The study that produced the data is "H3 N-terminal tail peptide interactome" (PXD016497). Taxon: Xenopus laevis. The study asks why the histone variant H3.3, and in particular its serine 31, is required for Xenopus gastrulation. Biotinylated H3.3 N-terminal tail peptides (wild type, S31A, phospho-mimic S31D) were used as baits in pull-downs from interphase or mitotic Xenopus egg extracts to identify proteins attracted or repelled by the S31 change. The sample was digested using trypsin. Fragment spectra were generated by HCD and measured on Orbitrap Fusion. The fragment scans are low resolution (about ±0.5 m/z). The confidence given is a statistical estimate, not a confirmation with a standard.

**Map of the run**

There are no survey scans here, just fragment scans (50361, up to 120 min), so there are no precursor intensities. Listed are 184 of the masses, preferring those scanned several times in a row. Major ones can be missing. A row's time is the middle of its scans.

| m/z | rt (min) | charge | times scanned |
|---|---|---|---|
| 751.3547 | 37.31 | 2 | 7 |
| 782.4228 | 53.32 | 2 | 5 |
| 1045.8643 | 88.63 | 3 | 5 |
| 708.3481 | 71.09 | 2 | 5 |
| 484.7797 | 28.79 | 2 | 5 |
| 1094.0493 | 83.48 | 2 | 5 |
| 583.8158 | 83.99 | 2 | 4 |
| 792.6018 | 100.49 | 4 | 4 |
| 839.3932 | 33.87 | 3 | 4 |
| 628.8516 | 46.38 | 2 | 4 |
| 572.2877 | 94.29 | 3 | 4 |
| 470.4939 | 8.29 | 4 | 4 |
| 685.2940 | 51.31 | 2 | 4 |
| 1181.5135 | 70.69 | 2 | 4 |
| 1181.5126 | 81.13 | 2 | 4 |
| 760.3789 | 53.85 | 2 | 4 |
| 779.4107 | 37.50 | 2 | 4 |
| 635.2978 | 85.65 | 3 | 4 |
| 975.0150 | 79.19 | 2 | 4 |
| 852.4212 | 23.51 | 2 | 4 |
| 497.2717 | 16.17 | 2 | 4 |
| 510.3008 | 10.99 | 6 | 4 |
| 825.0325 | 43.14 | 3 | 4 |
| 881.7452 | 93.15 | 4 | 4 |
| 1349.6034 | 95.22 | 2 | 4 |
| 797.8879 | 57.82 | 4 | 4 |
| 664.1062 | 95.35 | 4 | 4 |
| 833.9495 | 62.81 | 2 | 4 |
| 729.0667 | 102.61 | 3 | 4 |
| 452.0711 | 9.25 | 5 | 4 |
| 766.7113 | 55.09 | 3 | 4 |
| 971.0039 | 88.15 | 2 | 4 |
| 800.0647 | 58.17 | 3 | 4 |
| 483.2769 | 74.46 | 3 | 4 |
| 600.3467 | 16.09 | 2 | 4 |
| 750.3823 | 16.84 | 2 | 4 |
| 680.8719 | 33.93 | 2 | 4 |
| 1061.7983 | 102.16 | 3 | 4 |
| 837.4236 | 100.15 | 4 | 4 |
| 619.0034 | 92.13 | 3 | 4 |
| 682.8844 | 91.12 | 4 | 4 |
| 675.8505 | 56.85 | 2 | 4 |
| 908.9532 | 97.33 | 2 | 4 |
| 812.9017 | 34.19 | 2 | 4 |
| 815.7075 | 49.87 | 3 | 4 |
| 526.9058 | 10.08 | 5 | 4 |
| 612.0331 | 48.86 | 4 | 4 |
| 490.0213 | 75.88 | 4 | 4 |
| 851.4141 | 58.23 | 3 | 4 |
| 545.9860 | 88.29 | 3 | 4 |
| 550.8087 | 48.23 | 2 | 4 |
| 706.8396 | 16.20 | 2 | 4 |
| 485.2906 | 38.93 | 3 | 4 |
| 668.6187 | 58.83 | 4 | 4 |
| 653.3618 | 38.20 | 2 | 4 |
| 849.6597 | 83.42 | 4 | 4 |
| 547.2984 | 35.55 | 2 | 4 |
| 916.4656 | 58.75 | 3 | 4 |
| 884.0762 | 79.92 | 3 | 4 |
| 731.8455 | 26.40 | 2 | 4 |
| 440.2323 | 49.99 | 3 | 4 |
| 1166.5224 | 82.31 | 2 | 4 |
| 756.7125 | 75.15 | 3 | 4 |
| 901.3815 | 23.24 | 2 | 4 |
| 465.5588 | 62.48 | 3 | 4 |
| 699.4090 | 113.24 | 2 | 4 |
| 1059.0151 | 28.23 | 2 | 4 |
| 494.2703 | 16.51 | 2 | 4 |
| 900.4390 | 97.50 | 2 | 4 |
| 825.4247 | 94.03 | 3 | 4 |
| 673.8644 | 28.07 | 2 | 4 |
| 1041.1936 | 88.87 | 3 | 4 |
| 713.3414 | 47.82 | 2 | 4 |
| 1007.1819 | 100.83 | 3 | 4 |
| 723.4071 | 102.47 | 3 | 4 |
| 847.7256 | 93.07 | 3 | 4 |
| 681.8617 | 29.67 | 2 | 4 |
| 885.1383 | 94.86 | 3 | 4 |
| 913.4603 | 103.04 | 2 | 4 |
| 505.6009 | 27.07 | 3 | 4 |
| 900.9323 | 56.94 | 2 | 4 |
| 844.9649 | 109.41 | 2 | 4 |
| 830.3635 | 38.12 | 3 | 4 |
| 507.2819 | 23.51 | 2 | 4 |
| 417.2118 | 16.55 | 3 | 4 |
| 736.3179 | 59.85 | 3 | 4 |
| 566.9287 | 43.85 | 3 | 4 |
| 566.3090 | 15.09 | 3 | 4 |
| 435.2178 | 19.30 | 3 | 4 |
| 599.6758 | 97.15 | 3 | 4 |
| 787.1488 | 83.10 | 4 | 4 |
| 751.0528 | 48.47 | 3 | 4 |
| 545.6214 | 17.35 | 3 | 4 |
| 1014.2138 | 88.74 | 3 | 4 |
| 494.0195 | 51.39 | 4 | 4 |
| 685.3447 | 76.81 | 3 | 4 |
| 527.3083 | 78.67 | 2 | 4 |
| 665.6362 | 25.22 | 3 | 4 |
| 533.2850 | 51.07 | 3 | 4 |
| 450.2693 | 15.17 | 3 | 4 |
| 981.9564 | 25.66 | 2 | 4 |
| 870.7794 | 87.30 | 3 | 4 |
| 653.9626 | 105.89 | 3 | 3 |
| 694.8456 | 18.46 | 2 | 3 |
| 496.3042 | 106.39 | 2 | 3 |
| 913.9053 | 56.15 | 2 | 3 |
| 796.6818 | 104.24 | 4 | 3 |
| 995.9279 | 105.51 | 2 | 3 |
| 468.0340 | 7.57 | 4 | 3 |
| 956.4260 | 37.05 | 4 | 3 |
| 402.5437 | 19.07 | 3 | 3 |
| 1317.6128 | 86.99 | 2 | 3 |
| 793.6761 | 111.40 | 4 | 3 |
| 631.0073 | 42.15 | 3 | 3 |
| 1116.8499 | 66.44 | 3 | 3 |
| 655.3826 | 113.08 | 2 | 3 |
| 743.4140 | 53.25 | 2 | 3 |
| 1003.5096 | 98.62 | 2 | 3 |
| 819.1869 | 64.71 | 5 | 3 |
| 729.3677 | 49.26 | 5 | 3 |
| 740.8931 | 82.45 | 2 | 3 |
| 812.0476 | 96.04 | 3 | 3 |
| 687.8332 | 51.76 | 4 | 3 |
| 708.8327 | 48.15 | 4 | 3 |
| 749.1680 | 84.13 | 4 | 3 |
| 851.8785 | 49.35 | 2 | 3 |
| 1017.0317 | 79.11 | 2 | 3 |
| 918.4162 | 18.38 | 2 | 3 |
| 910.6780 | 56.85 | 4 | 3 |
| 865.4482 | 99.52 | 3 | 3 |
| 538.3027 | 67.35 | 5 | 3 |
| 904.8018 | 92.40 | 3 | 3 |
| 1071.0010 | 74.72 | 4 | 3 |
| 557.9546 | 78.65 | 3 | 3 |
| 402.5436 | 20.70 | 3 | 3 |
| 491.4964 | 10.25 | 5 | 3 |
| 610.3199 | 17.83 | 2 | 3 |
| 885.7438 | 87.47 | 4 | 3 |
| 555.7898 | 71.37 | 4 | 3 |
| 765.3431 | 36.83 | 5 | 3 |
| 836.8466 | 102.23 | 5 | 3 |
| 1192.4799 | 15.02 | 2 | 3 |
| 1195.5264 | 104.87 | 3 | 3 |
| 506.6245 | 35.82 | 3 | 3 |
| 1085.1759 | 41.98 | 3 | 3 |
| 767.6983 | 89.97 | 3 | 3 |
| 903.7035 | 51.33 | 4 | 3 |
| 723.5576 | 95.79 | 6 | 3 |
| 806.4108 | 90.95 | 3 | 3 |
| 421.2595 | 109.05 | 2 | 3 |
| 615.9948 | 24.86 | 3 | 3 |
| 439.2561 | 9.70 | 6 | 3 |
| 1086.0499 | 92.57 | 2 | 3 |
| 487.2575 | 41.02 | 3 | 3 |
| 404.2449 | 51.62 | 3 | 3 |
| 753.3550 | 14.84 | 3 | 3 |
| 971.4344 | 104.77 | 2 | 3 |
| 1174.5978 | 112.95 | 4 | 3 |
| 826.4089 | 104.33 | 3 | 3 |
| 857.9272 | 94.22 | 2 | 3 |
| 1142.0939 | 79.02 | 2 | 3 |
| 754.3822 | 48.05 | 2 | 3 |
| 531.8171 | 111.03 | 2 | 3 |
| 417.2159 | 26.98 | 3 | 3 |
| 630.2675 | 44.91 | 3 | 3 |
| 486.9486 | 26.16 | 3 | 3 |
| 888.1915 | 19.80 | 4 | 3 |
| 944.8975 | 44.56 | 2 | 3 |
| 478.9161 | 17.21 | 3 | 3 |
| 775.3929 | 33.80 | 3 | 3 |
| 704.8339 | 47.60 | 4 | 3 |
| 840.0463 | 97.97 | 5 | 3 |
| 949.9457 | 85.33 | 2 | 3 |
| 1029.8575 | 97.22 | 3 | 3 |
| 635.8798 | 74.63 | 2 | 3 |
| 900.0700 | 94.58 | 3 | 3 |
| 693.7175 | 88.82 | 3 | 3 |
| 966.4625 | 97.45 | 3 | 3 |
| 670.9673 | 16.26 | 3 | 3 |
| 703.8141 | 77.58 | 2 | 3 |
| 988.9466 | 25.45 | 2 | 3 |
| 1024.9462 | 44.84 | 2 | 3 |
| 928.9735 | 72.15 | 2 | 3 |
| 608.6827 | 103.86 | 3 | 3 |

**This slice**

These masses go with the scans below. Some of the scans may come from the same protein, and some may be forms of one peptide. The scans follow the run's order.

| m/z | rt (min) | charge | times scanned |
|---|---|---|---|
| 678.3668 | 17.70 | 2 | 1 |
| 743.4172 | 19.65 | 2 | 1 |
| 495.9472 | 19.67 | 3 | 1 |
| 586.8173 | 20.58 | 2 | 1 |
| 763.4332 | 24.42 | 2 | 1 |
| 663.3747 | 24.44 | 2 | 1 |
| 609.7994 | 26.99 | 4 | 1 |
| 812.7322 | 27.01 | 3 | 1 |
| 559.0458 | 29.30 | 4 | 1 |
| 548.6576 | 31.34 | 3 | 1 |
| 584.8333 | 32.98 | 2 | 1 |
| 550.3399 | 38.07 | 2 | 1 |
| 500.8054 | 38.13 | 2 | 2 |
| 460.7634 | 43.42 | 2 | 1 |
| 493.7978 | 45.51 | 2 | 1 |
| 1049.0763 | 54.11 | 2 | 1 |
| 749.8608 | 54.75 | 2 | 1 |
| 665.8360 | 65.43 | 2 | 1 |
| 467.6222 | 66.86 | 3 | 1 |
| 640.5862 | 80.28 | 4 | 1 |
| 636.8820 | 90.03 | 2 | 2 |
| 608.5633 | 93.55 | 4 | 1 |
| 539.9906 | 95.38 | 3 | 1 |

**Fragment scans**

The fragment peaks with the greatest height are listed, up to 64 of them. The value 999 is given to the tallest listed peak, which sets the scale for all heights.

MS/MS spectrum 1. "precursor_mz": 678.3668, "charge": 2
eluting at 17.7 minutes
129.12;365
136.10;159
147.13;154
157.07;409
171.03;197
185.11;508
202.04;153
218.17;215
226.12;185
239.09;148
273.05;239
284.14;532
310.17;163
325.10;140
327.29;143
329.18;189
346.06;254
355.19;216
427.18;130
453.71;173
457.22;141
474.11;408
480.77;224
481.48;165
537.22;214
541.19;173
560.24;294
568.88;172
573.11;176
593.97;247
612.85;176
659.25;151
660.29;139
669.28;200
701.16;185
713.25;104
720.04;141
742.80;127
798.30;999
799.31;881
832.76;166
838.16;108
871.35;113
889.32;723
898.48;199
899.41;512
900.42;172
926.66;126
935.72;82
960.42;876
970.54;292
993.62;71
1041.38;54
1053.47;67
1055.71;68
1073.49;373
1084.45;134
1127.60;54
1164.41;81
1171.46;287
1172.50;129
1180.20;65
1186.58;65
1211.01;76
Marked peaks: 129.12: y1-H2O, 147.13: y1, 157.07: a2, 185.11: b2, 218.17: y2, 346.06: y3, 457.22: b5, 474.11: y4, 541.19: b6-NH3, 573.11: y5, 669.28: p-H2O++, 701.16: y6, 798.30: y7, 899.41: y8, 900.42: y8 13C, 970.54: y9, 993.62: b10-NH3, 1084.45: y10, 1171.46: y11, 1172.50: y11 13C
Possible identities: {"ALSNATPQVQQAK": 0.99}
Source protein: Treacher Collins-Franceschetti syndrome 1 S homeolog isoform X1 (tcof1.S, A0A8J0UYA2)

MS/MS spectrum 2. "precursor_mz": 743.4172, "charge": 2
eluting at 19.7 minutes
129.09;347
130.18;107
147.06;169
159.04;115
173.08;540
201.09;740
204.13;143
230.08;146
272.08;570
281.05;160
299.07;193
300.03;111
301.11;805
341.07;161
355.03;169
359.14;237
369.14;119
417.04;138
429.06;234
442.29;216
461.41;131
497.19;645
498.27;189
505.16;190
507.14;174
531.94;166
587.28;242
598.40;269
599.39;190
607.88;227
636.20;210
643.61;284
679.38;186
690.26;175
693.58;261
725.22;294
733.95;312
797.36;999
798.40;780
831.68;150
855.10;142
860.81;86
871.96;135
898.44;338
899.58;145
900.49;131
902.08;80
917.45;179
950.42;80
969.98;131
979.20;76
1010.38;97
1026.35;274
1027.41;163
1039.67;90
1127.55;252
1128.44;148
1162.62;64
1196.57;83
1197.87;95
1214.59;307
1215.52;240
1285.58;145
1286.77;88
Marked peaks: 129.09: y1-H2O, 147.06: y1, 173.08: a2, 201.09: b2, 204.13: y2, 272.08: b3, 301.11: y3, 341.07: b4-H2O, 359.14: b4, 429.06: y4, 587.28: y6, 607.88: y12++, 733.95: p-H2O++, 797.36: y8, 898.44: y9, 899.58: y9 13C, 1127.55: y11, 1128.44: y11 13C, 1196.57: y12-H2O, 1214.59: y12, 1215.52: y12 13C, 1285.58: y13, 1286.77: y13 13C
Possible identities: {"SLASTQTPLSAKPGK": 0.99}
Source protein: Treacher Collins-Franceschetti syndrome 1 S homeolog isoform X1 (tcof1.S, A0A8J0UYA2)

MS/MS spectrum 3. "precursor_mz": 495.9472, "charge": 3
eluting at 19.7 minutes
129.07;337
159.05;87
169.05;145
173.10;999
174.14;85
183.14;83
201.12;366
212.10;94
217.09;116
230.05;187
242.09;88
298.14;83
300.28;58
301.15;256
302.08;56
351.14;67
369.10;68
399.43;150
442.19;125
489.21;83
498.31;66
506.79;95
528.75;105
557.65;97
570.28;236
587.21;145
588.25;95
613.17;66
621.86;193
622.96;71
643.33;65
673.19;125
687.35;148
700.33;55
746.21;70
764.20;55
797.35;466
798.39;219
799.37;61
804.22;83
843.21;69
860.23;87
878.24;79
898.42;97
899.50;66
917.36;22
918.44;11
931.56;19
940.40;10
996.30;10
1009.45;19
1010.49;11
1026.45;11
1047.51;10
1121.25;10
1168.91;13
Same neutral mass as scan 2, at another charge and at about the same time. The peaks in common include scan 2's b2, y3, y6, y8 and y9.
Marked peaks: 129.07: y1-H2O, 173.10: a2, 183.14: b2-H2O, 201.12: b2, 300.28: y9+++, 301.15: y3, 351.14: y7++, 399.43: y8++, 442.19: b5-H2O, 570.28: y6-NH3 or b6-H2O, 587.21: y6, 643.33: y13++, 700.33: y7, 797.35: y8, 798.39: y8 13C, 898.42: y9, 1026.45: y10
Possible identities: {"SLASTQTPLSAKPGK": 0.99}
Source protein: Treacher Collins-Franceschetti syndrome 1 S homeolog isoform X1 (tcof1.S, A0A8J0UYA2)

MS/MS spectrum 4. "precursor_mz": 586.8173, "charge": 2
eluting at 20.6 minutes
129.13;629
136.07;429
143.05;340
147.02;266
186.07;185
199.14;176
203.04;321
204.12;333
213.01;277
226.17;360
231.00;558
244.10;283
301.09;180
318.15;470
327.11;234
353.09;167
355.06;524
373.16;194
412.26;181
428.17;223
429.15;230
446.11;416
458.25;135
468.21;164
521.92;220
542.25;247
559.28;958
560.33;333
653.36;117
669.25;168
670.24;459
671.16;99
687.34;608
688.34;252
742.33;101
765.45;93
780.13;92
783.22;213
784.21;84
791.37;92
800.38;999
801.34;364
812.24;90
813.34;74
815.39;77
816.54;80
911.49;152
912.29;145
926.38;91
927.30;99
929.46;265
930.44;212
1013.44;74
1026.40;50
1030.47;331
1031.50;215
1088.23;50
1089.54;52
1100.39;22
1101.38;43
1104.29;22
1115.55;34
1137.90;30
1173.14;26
Marked peaks: 129.13: y1-H2O, 143.05: b2, 147.02: y1, 186.07: y2-H2O, 204.12: y2, 226.17: b3-H2O, 244.10: b3, 301.09: y3-NH3, 318.15: y3, 355.06: b4-H2O, 373.16: b4, 428.17: y4-H2O, 429.15: y4-NH3, 446.11: y4, 458.25: a5, 468.21: b5-H2O, 542.25: y5-NH3 or y10-H2O++, 559.28: y5, 560.33: y5 13C, 687.34: y6, 688.34: y6 13C, 800.38: y7, 801.34: y7 13C, 911.49: y8-H2O, 929.46: y8, 1013.44: y9-NH3, 1026.40: b10, 1030.47: y9, 1031.50: y9 13C
Possible identities: {"AATELQLQNGK": 0.99}
Source protein: Treacher Collins-Franceschetti syndrome 1 S homeolog isoform X1 (tcof1.S, A0A8J0UYA2)

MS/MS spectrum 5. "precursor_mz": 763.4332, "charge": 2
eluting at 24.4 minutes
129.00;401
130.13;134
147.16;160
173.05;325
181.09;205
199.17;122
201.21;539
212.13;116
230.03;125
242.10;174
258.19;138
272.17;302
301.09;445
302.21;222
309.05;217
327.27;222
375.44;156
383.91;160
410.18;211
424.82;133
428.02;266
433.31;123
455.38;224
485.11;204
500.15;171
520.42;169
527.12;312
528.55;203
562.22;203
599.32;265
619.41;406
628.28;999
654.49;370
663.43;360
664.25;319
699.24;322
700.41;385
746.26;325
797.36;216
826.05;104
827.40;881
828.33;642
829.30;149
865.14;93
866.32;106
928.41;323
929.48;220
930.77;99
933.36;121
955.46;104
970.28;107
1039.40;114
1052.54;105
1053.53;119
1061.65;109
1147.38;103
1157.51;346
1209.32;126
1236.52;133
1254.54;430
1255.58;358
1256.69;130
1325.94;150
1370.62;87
Marked peaks: 129.00: y1-H2O, 173.05: a2, 201.21: b2, 272.17: b3, 301.09: y3, 599.32: y6-H2O, 628.28: y12++, 663.43: y13++, 699.24: b7, 827.40: y8, 928.41: y9, 929.48: y9 13C, 1157.51: y11, 1254.54: y12, 1255.58: y12 13C
Possible identities: {"SLAPTQTPLSTKPGK": 0.99}
Source protein: Treacher Collins-Franceschetti syndrome 1 S homeolog isoform X1 (tcof1.S, A0A8J0UYA2)

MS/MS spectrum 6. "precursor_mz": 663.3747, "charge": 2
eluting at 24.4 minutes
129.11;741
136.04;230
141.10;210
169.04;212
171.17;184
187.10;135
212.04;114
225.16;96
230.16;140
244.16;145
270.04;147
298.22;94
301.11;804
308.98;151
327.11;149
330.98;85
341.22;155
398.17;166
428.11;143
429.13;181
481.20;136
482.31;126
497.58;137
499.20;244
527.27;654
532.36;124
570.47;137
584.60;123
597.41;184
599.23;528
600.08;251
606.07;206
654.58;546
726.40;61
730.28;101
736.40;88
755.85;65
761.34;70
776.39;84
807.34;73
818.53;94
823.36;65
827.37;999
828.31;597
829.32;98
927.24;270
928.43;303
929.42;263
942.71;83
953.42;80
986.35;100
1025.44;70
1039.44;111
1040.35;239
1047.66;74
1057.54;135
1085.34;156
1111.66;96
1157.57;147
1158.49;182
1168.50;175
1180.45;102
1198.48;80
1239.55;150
Relative to scan 5, the neutral mass is about 200.12 Da lighter. Recurring here: scan 5's y3, y8, y9 and y11. Moved by the same mass: that scan's b7 to 499.20 (b5 here).
Marked peaks: 129.11: y1-H2O, 141.10: a2, 169.04: b2, 187.10: y2-NH3, 270.04: b3, 301.11: y3, 398.17: b4, 429.13: y4, 481.20: b5-H2O, 499.20: b5, 654.58: p-H2O++, 730.28: y7, 827.37: y8, 828.31: y8 13C, 928.43: y9, 1025.44: b10, 1157.57: y11
Possible identities: {"APTQTPLSTKPGK": 0.99}
Source protein: Treacher Collins-Franceschetti syndrome 1 S homeolog isoform X1 (tcof1.S, A0A8J0UYA2)

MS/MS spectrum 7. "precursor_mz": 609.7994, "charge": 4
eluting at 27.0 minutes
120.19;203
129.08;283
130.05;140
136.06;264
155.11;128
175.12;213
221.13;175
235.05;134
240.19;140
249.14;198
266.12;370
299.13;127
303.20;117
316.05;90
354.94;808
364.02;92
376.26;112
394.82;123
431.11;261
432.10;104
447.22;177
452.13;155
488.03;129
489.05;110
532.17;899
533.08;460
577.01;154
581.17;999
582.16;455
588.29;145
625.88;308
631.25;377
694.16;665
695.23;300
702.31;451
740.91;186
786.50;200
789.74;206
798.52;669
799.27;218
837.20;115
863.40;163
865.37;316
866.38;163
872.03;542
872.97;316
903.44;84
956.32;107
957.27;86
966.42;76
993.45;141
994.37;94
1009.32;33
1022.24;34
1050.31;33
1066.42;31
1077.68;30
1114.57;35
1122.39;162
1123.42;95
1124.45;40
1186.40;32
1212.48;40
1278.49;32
Marked peaks: 136.06: immonium Y, 175.12: y1, 266.12: b2, 303.20: y2, 316.05: y5++, 431.11: y3, 432.10: y3 13C, 452.13: b4, 532.17: y4, 581.17: b5, 582.16: b5 13C, 625.88: y10++, 631.25: y5, 694.16: b6, 695.23: b6 13C, 702.31: y6, 740.91: y12++, 786.50: b13++, 798.52: y13++, 865.37: y7, 866.38: y7 13C, 872.03: y14++, 903.44: b15++, 956.32: b8, 993.45: y8, 994.37: y8 13C, 1122.39: y9 or b19-H2O++, 1186.40: b10
Possible identities: {"HQEGEIFDTEKEKYAVTQQR": 0.99}
Source protein: a variant or close relative of 60S ribosomal protein L6 (rpl6.S, A0A8J0TXA4)

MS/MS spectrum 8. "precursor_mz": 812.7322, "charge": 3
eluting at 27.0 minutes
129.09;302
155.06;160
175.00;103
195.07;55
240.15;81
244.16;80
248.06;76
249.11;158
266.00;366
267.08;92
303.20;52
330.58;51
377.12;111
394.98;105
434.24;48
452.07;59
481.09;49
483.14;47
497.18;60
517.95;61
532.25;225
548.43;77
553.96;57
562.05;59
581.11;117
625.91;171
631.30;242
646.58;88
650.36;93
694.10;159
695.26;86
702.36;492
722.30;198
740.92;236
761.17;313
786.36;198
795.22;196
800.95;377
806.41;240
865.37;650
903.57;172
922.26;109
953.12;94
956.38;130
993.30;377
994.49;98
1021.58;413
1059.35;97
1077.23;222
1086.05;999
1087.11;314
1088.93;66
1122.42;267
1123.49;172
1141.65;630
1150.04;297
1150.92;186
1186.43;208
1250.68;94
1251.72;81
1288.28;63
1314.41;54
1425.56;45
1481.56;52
The same neutral mass as scan 7, at another charge and at about the same time. The peaks in common include that scan's y1, y2, y4, y5, y6, y7, y10++ and y12++.
Marked peaks: 175.00: y1, 248.06: b2-H2O, 249.11: b2-NH3, 266.00: b2, 303.20: y2, 377.12: b3-H2O, 394.98: b3, 434.24: b4-H2O, 452.07: b4, 497.18: y8++, 532.25: y4, 581.11: b5, 625.91: y10++, 631.30: y5, 694.10: b6, 695.26: b6 13C, 702.36: y6, 722.30: b12++, 740.92: y12++, 786.36: b13++, 865.37: y7, 903.57: b15++, 953.12: b16++, 956.38: b8, 993.30: y16++ or y8, 1021.58: y17++, 1086.05: y18++, 1122.42: y9 or b19-H2O++, 1150.04: y19++, 1186.43: b10, 1250.68: y10, 1251.72: y10 13C, 1314.41: b11, 1425.56: b12-H2O
Possible identities: {"HQEGEIFDTEKEKYAVTQQR": 0.99}
Source protein: a variant or close relative of 60S ribosomal protein L6 (rpl6.S, A0A8J0TXA4)

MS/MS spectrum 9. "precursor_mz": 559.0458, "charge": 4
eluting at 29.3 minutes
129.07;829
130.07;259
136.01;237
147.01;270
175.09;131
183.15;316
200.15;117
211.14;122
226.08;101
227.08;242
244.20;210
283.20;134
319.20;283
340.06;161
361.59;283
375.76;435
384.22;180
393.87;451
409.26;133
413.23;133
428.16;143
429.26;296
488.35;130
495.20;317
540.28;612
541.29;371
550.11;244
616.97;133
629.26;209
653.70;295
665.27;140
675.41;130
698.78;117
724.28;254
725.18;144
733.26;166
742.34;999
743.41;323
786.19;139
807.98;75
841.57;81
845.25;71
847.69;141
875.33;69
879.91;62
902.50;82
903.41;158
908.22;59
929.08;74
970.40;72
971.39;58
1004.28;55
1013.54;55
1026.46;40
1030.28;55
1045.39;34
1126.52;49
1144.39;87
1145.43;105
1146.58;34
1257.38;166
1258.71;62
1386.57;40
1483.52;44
Marked peaks: 129.07: a1 or y1-H2O, 136.01: immonium Y, 147.01: y1, 226.08: b2-H2O, 227.08: b2-NH3, 244.20: b2, 319.20: b6++, 375.76: b7++, 384.22: a4, 393.87: y6++, 495.20: y4, 540.28: b5, 629.26: y10++, 724.28: b13++, 733.26: y12-H2O++ or b7-NH3, 742.34: y12++, 786.19: y6, 847.69: y14++ or b8, 902.50: y15-H2O++, 970.40: b17++, 1013.54: y8-NH3, 1126.52: y9-H2O, 1144.39: y9, 1257.38: y10, 1386.57: y11, 1483.52: y12
Possible identities: {"RSPAKPLPELNEDYKNSFK": 0.99}
Source protein: Lupus La protein homolog B (ssb-b, P28049)

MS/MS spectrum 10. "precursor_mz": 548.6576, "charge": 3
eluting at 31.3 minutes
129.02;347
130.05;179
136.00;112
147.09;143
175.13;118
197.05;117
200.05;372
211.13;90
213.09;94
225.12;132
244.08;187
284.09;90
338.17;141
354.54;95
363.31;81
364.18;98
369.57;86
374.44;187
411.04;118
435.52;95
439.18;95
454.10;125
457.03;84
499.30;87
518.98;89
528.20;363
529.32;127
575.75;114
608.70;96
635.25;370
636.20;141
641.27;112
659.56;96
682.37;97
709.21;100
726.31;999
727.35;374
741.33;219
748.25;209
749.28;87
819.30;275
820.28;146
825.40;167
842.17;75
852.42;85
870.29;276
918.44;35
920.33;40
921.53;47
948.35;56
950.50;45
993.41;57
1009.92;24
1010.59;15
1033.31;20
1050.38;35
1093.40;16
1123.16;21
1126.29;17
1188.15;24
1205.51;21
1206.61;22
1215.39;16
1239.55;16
Marked peaks: 175.13: y1, 197.05: a2, 225.12: b2, 338.17: b3, 374.44: b7++, 439.18: b4, 499.30: b10-H2O++, 528.20: y4, 529.32: y4 13C, 635.25: b6, 636.20: b6 13C, 726.31: y6, 727.35: y6 13C, 748.25: b7, 749.28: b7 13C, 819.30: b8, 820.28: b8 13C, 825.40: y7, 918.44: b9, 1205.51: y11
Possible identities: {"SHITPVLAVPTPQKR": 0.99}
Source protein: Treacher Collins-Franceschetti syndrome 1 S homeolog isoform X1 (tcof1.S, A0A8J0UYA2)

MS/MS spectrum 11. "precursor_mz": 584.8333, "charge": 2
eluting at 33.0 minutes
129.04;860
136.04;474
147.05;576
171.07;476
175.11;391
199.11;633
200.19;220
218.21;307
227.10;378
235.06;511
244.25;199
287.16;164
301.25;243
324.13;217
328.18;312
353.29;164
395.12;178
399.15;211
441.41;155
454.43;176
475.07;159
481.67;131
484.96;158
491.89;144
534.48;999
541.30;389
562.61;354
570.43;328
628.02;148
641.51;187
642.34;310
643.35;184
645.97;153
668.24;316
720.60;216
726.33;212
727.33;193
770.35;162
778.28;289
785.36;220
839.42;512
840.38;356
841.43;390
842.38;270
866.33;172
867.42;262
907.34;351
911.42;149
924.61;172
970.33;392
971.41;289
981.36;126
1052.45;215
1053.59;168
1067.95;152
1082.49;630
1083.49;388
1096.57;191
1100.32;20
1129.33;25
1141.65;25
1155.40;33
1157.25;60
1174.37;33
Marked peaks: 129.04: y1-H2O, 147.05: y1, 171.07: a2, 199.11: b2, 218.21: y2, 328.18: b3, 399.15: b4, 534.48: y10++, 541.30: y5, 642.34: y6, 770.35: y7, 841.43: y8, 842.38: y8 13C, 970.33: y9, 971.41: y9 13C
Possible identities: {"TPEAQTPLLAK": 0.99}
Source protein: Treacher Collins-Franceschetti syndrome 1 S homeolog isoform X1 (tcof1.S, A0A8J0UYA2)

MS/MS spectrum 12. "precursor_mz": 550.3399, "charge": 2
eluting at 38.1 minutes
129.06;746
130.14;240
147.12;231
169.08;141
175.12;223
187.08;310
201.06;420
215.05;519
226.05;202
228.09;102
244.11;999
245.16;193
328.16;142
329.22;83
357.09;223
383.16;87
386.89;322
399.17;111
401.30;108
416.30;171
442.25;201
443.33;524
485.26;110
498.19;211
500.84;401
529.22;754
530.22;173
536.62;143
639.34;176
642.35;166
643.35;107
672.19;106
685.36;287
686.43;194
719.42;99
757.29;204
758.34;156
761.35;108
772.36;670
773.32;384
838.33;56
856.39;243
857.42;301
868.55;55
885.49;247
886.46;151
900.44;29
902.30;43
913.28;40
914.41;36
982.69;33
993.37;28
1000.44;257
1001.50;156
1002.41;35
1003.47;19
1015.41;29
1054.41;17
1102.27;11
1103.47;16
Marked peaks: 129.06: y1-H2O, 147.12: y1, 187.08: a2, 215.05: b2, 226.05: y2-H2O, 244.11: y2, 328.16: b3, 357.09: y3, 386.89: y7++, 443.33: y8++, 485.26: y4, 498.19: b5-H2O, 500.84: y9++, 685.36: y6, 772.36: y7, 773.32: y7 13C, 838.33: b8-H2O, 856.39: b8, 868.55: y8-NH3, 885.49: y8, 886.46: y8 13C, 982.69: y9-H2O, 1000.44: y9, 1001.50: y9 13C
Possible identities: {"VDISTVKIPK": 0.99}
Source protein: 60S ribosomal protein L6 (rpl6.S, A0A8J0TXA4)

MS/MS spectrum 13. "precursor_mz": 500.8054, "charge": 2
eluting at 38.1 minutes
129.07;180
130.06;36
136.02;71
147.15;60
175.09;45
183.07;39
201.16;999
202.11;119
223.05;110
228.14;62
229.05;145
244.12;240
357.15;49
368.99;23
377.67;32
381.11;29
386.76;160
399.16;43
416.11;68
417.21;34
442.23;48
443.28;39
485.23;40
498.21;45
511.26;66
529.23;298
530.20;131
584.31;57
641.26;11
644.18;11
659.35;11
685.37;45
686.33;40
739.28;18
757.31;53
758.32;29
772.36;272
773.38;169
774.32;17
Against scan 12, the neutral mass is about 99.07 Da lighter. Recurring here: scan 12's y1, y2, y3, y4, y6, y7 and y7++. Shifted by that mass: scan 12's b3 to 229.05 (b2 here), b8 to 757.31 (b7 here).
Marked peaks: 129.07: y1-H2O, 147.15: y1, 201.16: a2, 229.05: b2, 244.12: y2, 357.15: y3, 386.76: y7++, 399.16: b4-H2O, 485.23: y4, 498.21: b5-H2O, 584.31: y5, 685.37: y6, 739.28: b7-H2O, 757.31: b7, 758.32: b7 13C, 772.36: y7, 773.38: y7 13C
Possible identities: {"DISTVKIPK": 0.99}
Source protein: 60S ribosomal protein L6 (rpl6.S, A0A8J0TXA4)

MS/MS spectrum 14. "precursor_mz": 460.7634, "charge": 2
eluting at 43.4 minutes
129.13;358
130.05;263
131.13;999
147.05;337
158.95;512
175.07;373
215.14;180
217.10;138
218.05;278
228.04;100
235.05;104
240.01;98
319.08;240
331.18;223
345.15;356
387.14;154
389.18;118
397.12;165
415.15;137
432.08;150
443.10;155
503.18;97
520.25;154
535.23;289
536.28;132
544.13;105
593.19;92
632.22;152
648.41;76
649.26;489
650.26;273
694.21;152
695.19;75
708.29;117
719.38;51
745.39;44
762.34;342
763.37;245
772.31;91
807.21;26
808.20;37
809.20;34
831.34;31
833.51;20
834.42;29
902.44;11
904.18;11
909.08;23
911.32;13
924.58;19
Marked peaks: 129.13: y1-H2O, 131.13: a2, 147.05: y1, 158.95: b2, 218.05: y2, 240.01: y4++, 331.18: y3, 415.15: a5, 443.10: b5, 535.23: y5, 536.28: y5 13C, 632.22: y6-NH3, 649.26: y6, 650.26: y6 13C, 745.39: y7-NH3, 762.34: y7
Possible identities: {"SALNGFLAK": 0.99}
Source protein: ATP synthase peripheral stalk subunit OSCP, mitochondrial (LOC414601, Q6NTS9)

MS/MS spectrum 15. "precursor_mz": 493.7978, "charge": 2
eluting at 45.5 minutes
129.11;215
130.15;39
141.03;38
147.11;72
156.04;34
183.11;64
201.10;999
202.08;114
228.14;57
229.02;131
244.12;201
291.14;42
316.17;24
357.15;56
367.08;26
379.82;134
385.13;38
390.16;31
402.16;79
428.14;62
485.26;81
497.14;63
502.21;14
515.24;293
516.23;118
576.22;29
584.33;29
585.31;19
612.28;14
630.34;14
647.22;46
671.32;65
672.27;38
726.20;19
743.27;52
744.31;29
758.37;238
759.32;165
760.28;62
Marked peaks: 129.11: y1-H2O, 147.11: y1, 201.10: a2, 229.02: b2, 244.12: y2, 316.17: b3, 357.15: y3, 379.82: y7++, 385.13: b4-H2O, 485.26: y4, 502.21: b5, 584.33: y5, 612.28: b6-H2O, 630.34: b6, 671.32: y6, 743.27: b7, 744.31: b7 13C, 758.37: y7
Possible identities: {"DISSVKIPK": 0.99}
Source protein: a variant or close relative of 60S ribosomal protein L6 (rpl6.S, A0A8J0TXA4)

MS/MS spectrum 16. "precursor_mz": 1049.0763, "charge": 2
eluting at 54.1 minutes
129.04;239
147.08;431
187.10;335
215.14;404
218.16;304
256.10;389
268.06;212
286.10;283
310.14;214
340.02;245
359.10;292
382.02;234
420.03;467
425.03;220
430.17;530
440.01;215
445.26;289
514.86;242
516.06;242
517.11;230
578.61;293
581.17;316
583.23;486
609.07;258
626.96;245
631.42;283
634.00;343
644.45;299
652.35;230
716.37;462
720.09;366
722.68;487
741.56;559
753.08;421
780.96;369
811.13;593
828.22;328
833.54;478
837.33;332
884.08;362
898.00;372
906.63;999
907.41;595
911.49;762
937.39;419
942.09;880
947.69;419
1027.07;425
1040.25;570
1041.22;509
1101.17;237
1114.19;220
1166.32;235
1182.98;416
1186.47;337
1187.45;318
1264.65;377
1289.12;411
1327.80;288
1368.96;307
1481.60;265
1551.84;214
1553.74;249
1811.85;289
Marked peaks: 129.04: y1-H2O, 147.08: y1, 187.10: a2, 215.14: b2, 218.16: y2, 268.06: b3-H2O, 286.10: b3, 445.26: y4, 583.23: b6, 722.68: y12++, 884.08: b16++, 906.63: y16++, 911.49: b9, 942.09: y17++, 1040.25: p-H2O++, 1186.47: y10, 1187.45: y10 13C, 1551.84: b14, 1811.85: y16
Possible identities: {"TLAPSIATRPQWTQTNLAK": 0.99}
Source protein: Treacher Collins-Franceschetti syndrome 1 S homeolog isoform X1 (tcof1.S, A0A8J0UYA2)

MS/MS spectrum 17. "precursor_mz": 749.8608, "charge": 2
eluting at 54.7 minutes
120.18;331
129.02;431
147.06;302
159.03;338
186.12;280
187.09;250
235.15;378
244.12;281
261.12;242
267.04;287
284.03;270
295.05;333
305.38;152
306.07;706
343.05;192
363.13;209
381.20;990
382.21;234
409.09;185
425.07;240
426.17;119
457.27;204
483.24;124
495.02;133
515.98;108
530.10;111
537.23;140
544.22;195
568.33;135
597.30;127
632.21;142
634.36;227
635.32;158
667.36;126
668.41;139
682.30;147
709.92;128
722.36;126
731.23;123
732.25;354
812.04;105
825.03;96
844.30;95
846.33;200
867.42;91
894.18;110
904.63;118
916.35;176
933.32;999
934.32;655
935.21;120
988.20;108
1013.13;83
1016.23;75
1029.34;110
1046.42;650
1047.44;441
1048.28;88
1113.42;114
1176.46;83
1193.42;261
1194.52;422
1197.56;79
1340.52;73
Marked peaks: 120.18: immonium F, 129.02: y1-H2O, 147.06: y1, 159.03: b2, 267.04: y2-NH3, 284.03: y2, 306.07: b3, 363.13: y3-H2O, 381.20: y3, 382.21: y3 13C, 425.07: a4, 544.22: y4, 597.30: y10++, 732.25: y6, 846.33: y7, 916.35: y8-NH3, 933.32: y8, 934.32: y8 13C, 1046.42: y9, 1047.44: y9 13C, 1176.46: y10-NH3, 1193.42: y10, 1197.56: b11-H2O, 1340.52: y11
Possible identities: {"SAFFLSNGMYPHK": 0.99}
Source protein: 60S ribosomal protein L6 (rpl6.S, A0A8J0TXA4)

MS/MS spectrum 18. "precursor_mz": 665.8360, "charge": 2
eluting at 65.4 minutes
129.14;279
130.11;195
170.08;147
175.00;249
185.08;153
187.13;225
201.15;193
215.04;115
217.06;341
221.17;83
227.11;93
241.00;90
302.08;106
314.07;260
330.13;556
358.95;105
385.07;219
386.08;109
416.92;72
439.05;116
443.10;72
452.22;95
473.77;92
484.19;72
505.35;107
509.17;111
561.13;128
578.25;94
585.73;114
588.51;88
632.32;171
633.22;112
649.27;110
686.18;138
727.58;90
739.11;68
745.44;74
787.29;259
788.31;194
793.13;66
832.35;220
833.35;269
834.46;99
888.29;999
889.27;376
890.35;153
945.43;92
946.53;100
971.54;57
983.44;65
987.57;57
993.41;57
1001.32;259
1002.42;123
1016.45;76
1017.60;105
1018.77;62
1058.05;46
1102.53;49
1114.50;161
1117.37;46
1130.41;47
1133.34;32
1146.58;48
Marked peaks: 175.00: y1, 217.06: b2, 302.08: a3, 330.13: b3, 443.10: b4, 452.22: y3, 686.18: y5, 787.29: y6, 888.29: y7, 889.27: y7 13C, 983.44: y8-H2O, 993.41: b9, 1001.32: y8, 1002.42: y8 13C, 1114.50: y9
Possible identities: {"TDLITTSFNYR": 0.99}
Source protein: Phosphorylated adapter RNA export protein (XELAEV_18010737mg, A0A974DX95)

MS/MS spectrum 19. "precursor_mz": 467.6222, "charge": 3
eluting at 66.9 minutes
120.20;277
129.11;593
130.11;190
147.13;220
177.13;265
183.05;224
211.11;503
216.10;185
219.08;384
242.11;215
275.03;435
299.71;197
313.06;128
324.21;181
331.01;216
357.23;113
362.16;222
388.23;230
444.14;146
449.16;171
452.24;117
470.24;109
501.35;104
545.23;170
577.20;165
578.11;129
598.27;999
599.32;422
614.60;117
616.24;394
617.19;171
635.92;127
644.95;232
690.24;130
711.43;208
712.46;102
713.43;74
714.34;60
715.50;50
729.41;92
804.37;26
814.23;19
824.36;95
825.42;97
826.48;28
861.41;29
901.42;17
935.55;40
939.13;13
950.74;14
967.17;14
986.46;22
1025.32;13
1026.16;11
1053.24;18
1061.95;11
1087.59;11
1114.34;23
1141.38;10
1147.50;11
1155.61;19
Marked peaks: 129.11: y1-H2O, 147.13: y1, 219.08: a2, 275.03: y2, 299.71: y5++, 362.16: b3, 388.23: y3, 449.16: b4, 501.35: y4, 577.20: b5, 598.27: y5, 599.32: y5 13C, 690.24: b6, 711.43: y6, 712.46: y6 13C, 935.55: y8-NH3
Possible identities: {"FVDSQLLPLIKK": 0.99}
Source protein: 60S ribosomal protein L6 (rpl6.S, A0A8J0TXA4)

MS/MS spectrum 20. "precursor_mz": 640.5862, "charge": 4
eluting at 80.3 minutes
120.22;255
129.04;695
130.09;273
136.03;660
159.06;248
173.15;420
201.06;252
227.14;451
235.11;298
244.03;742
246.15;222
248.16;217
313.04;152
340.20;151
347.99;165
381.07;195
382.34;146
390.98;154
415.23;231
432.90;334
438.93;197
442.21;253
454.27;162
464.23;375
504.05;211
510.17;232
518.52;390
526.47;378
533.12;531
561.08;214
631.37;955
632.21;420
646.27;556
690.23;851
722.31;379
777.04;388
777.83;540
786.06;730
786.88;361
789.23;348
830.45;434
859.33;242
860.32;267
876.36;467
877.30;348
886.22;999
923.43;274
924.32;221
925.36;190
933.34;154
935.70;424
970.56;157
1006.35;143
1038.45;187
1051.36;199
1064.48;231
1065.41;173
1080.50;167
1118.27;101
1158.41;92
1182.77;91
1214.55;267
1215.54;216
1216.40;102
Marked peaks: 129.04: y1-H2O, 136.03: immonium Y, 159.06: immonium W, 244.03: y2, 248.16: a2, 381.07: y3, 438.93: b8++, 464.23: b4, 526.47: y8++, 561.08: b5, 690.23: b6, 722.31: y11++, 786.06: y12++, 789.23: b7, 859.33: b8-NH3, 876.36: b8 or b15++, 886.22: y14++, 923.43: y7, 935.70: y15++, 1051.36: y8, 1158.41: b19++, 1214.55: y9, 1215.54: y9 13C
Possible identities: {"KFSTPEVSLQDIYKDWIQHPK": 0.99}
Source protein: Treacher Collins-Franceschetti syndrome 1 S homeolog isoform X1 (tcof1.S, A0A8J0UYA2)

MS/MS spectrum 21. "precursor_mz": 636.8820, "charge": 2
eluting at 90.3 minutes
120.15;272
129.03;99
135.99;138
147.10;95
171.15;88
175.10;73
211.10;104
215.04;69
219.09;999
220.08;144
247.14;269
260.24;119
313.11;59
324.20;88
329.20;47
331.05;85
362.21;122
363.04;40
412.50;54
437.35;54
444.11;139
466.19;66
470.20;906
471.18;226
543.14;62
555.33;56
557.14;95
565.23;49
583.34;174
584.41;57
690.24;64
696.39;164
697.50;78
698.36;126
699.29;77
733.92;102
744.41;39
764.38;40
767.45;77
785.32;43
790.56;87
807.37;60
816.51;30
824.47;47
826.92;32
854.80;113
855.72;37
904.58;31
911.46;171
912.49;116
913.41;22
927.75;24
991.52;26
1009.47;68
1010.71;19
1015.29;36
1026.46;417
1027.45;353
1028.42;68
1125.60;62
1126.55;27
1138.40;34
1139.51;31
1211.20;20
Relative to scan 19, the neutral mass is about 128.10 Da lighter. The peaks in common include scan 19's b3, b6 and y1. Shifted by that mass: scan 19's y3 to 260.24 (y2 here), y5 to 470.20 (y4 here), y6 to 583.34 (y5 here).
Marked peaks: 129.03: y1-H2O, 147.10: y1, 219.09: a2, 247.14: b2, 260.24: y2, 362.21: b3, 363.04: b3 13C, 470.20: y4, 471.18: y4 13C, 583.34: y5, 584.41: y5 13C, 690.24: b6, 696.39: y6, 697.50: y6 13C, 785.32: b7-H2O, 807.37: y7-NH3, 824.47: y7, 911.46: y8, 912.49: y8 13C, 1009.47: y9-NH3, 1026.46: y9, 1125.60: y10
Possible identities: {"FVDSQLLPLIK": 0.99}
Source protein: 60S ribosomal protein L6 (rpl6.S, A0A8J0TXA4)

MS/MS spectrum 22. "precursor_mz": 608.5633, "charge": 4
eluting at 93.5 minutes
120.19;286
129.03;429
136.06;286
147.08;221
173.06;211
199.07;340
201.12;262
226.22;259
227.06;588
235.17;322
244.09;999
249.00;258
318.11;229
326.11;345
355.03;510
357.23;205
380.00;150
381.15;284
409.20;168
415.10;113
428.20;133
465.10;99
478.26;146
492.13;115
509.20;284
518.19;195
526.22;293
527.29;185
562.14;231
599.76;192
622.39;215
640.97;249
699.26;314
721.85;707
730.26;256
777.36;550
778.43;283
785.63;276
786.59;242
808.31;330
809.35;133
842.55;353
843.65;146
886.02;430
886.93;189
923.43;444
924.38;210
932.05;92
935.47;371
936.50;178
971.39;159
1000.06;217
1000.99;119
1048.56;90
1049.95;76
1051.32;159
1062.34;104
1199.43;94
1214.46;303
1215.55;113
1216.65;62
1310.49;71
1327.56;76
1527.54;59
Compared with scan 20, this peptide measures about 128.09 Da lighter. Shared peaks include scan 20's y2, y3, y7, y8++, y9, y11++, y14++ and y15++. Shifted by that mass: scan 20's b6 to 562.14 (b5 here).
Marked peaks: 129.03: y1-H2O, 136.06: immonium Y, 147.08: y1, 227.06: y2-NH3, 235.17: b2, 244.09: y2, 318.11: b3-H2O, 381.15: y3, 415.10: b4-H2O, 492.13: y4-NH3, 509.20: y4, 526.22: y8++, 562.14: b5, 622.39: y5, 699.26: y17+++, 721.85: y11++, 730.26: b7-H2O or b18+++, 808.31: y6, 809.35: y6 13C, 842.55: y13++, 886.02: y14++, 923.43: y7, 924.38: y7 13C, 935.47: y15++, 971.39: b9-H2O, 1000.06: y16++, 1048.56: y17++, 1214.46: y9, 1215.55: y9 13C, 1310.49: y10-NH3, 1327.56: y10
Possible identities: {"FSTPEVSLQDIYKDWIQHPK": 0.99}
Source protein: Treacher Collins-Franceschetti syndrome 1 S homeolog isoform X1 (tcof1.S, A0A8J0UYA2)

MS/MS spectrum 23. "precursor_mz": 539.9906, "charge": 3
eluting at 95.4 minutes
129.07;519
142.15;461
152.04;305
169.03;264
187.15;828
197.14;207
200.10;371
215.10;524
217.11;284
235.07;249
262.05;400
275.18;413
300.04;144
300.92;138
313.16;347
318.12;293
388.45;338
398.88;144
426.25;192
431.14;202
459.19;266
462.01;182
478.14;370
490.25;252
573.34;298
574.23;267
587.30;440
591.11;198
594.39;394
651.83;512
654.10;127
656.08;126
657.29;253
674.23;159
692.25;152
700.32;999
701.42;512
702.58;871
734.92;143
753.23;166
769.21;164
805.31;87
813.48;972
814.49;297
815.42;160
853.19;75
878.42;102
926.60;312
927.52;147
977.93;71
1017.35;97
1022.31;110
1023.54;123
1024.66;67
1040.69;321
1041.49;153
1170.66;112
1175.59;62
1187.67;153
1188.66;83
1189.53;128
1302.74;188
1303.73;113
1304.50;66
Marked peaks: 129.07: y1-H2O, 187.15: a2, 197.14: b2-H2O, 215.10: b2, 275.18: y2, 388.45: y3, 431.14: b4, 459.19: y4, 587.30: y5, 594.39: y10++, 651.83: y11++, 674.23: b6-H2O, 692.25: b6, 700.32: y6, 701.42: y6 13C, 702.58: y12++, 753.23: y13++, 805.31: b7, 813.48: y7, 814.49: y7 13C, 926.60: y8, 927.52: y8 13C, 1040.69: y9, 1170.66: y10-NH3, 1187.67: y10, 1188.66: y10 13C, 1302.74: y11, 1303.73: y11 13C
Possible identities: {"LTTDFNIILQALKK": 0.99}
Source protein: Lupus La protein homolog B (ssb-b, P28049)

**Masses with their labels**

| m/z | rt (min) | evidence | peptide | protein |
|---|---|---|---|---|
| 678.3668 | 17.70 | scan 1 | ALSNATPQVQQAK | tcof1.S |
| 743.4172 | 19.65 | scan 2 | SLASTQTPLSAKPGK | tcof1.S |
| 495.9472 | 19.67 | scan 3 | SLASTQTPLSAKPGK | tcof1.S |
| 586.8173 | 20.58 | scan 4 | AATELQLQNGK | tcof1.S |
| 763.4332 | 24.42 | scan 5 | SLAPTQTPLSTKPGK | tcof1.S |
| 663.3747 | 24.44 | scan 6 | APTQTPLSTKPGK | tcof1.S |
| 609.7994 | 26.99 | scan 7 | HQEGEIFDTEKEKYAVTQQR | a variant or close relative of rpl6.S |
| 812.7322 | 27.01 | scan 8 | HQEGEIFDTEKEKYAVTQQR | a variant or close relative of rpl6.S |
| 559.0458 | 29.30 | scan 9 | RSPAKPLPELNEDYKNSFK | ssb-b |
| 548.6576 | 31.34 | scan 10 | SHITPVLAVPTPQKR | tcof1.S |
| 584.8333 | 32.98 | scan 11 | TPEAQTPLLAK | tcof1.S |
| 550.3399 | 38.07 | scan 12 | VDISTVKIPK | rpl6.S |
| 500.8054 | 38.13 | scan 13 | DISTVKIPK | rpl6.S |
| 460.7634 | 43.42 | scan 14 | SALNGFLAK | ATP synthase peripheral stalk subunit OSCP, mitochondrial (Q6NTS9) |
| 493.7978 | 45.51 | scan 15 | DISSVKIPK | a variant or close relative of rpl6.S |
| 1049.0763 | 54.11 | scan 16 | TLAPSIATRPQWTQTNLAK | tcof1.S |
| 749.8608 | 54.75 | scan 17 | SAFFLSNGMYPHK | rpl6.S |
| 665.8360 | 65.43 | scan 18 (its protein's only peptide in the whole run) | TDLITTSFNYR | Phosphorylated adapter RNA export protein (A0A974DX95) (rests on one peptide) |
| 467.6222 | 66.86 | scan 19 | FVDSQLLPLIKK | rpl6.S |
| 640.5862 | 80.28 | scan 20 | KFSTPEVSLQDIYKDWIQHPK | tcof1.S |
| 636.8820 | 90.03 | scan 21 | FVDSQLLPLIK | rpl6.S |
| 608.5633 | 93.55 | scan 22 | FSTPEVSLQDIYKDWIQHPK | tcof1.S |
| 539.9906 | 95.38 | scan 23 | LTTDFNIILQALKK | ssb-b |

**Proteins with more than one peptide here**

- Scans 1, 2, 3, 4, 5, 6, 10, 11, 16, 20 and 22: 10 peptides of Treacher Collins-Franceschetti syndrome 1 S homeolog isoform X1 (tcof1.S, A0A8J0UYA2). These scans cover residues 24-55, 99-111, 349-359, 524-538, 704-718, 894-912 and 1408-1422 of its 1649 residues.
- Scans 7, 8, 12, 13, 15, 17, 19 and 21: 7 peptides of 60S ribosomal protein L6 (rpl6.S, A0A8J0TXA4) or of its close relatives.
- Scans 9 and 23: 2 peptides of Lupus La protein homolog B (ssb-b, P28049). These scans cover residues 60-73 and 90-108 of its 427 residues.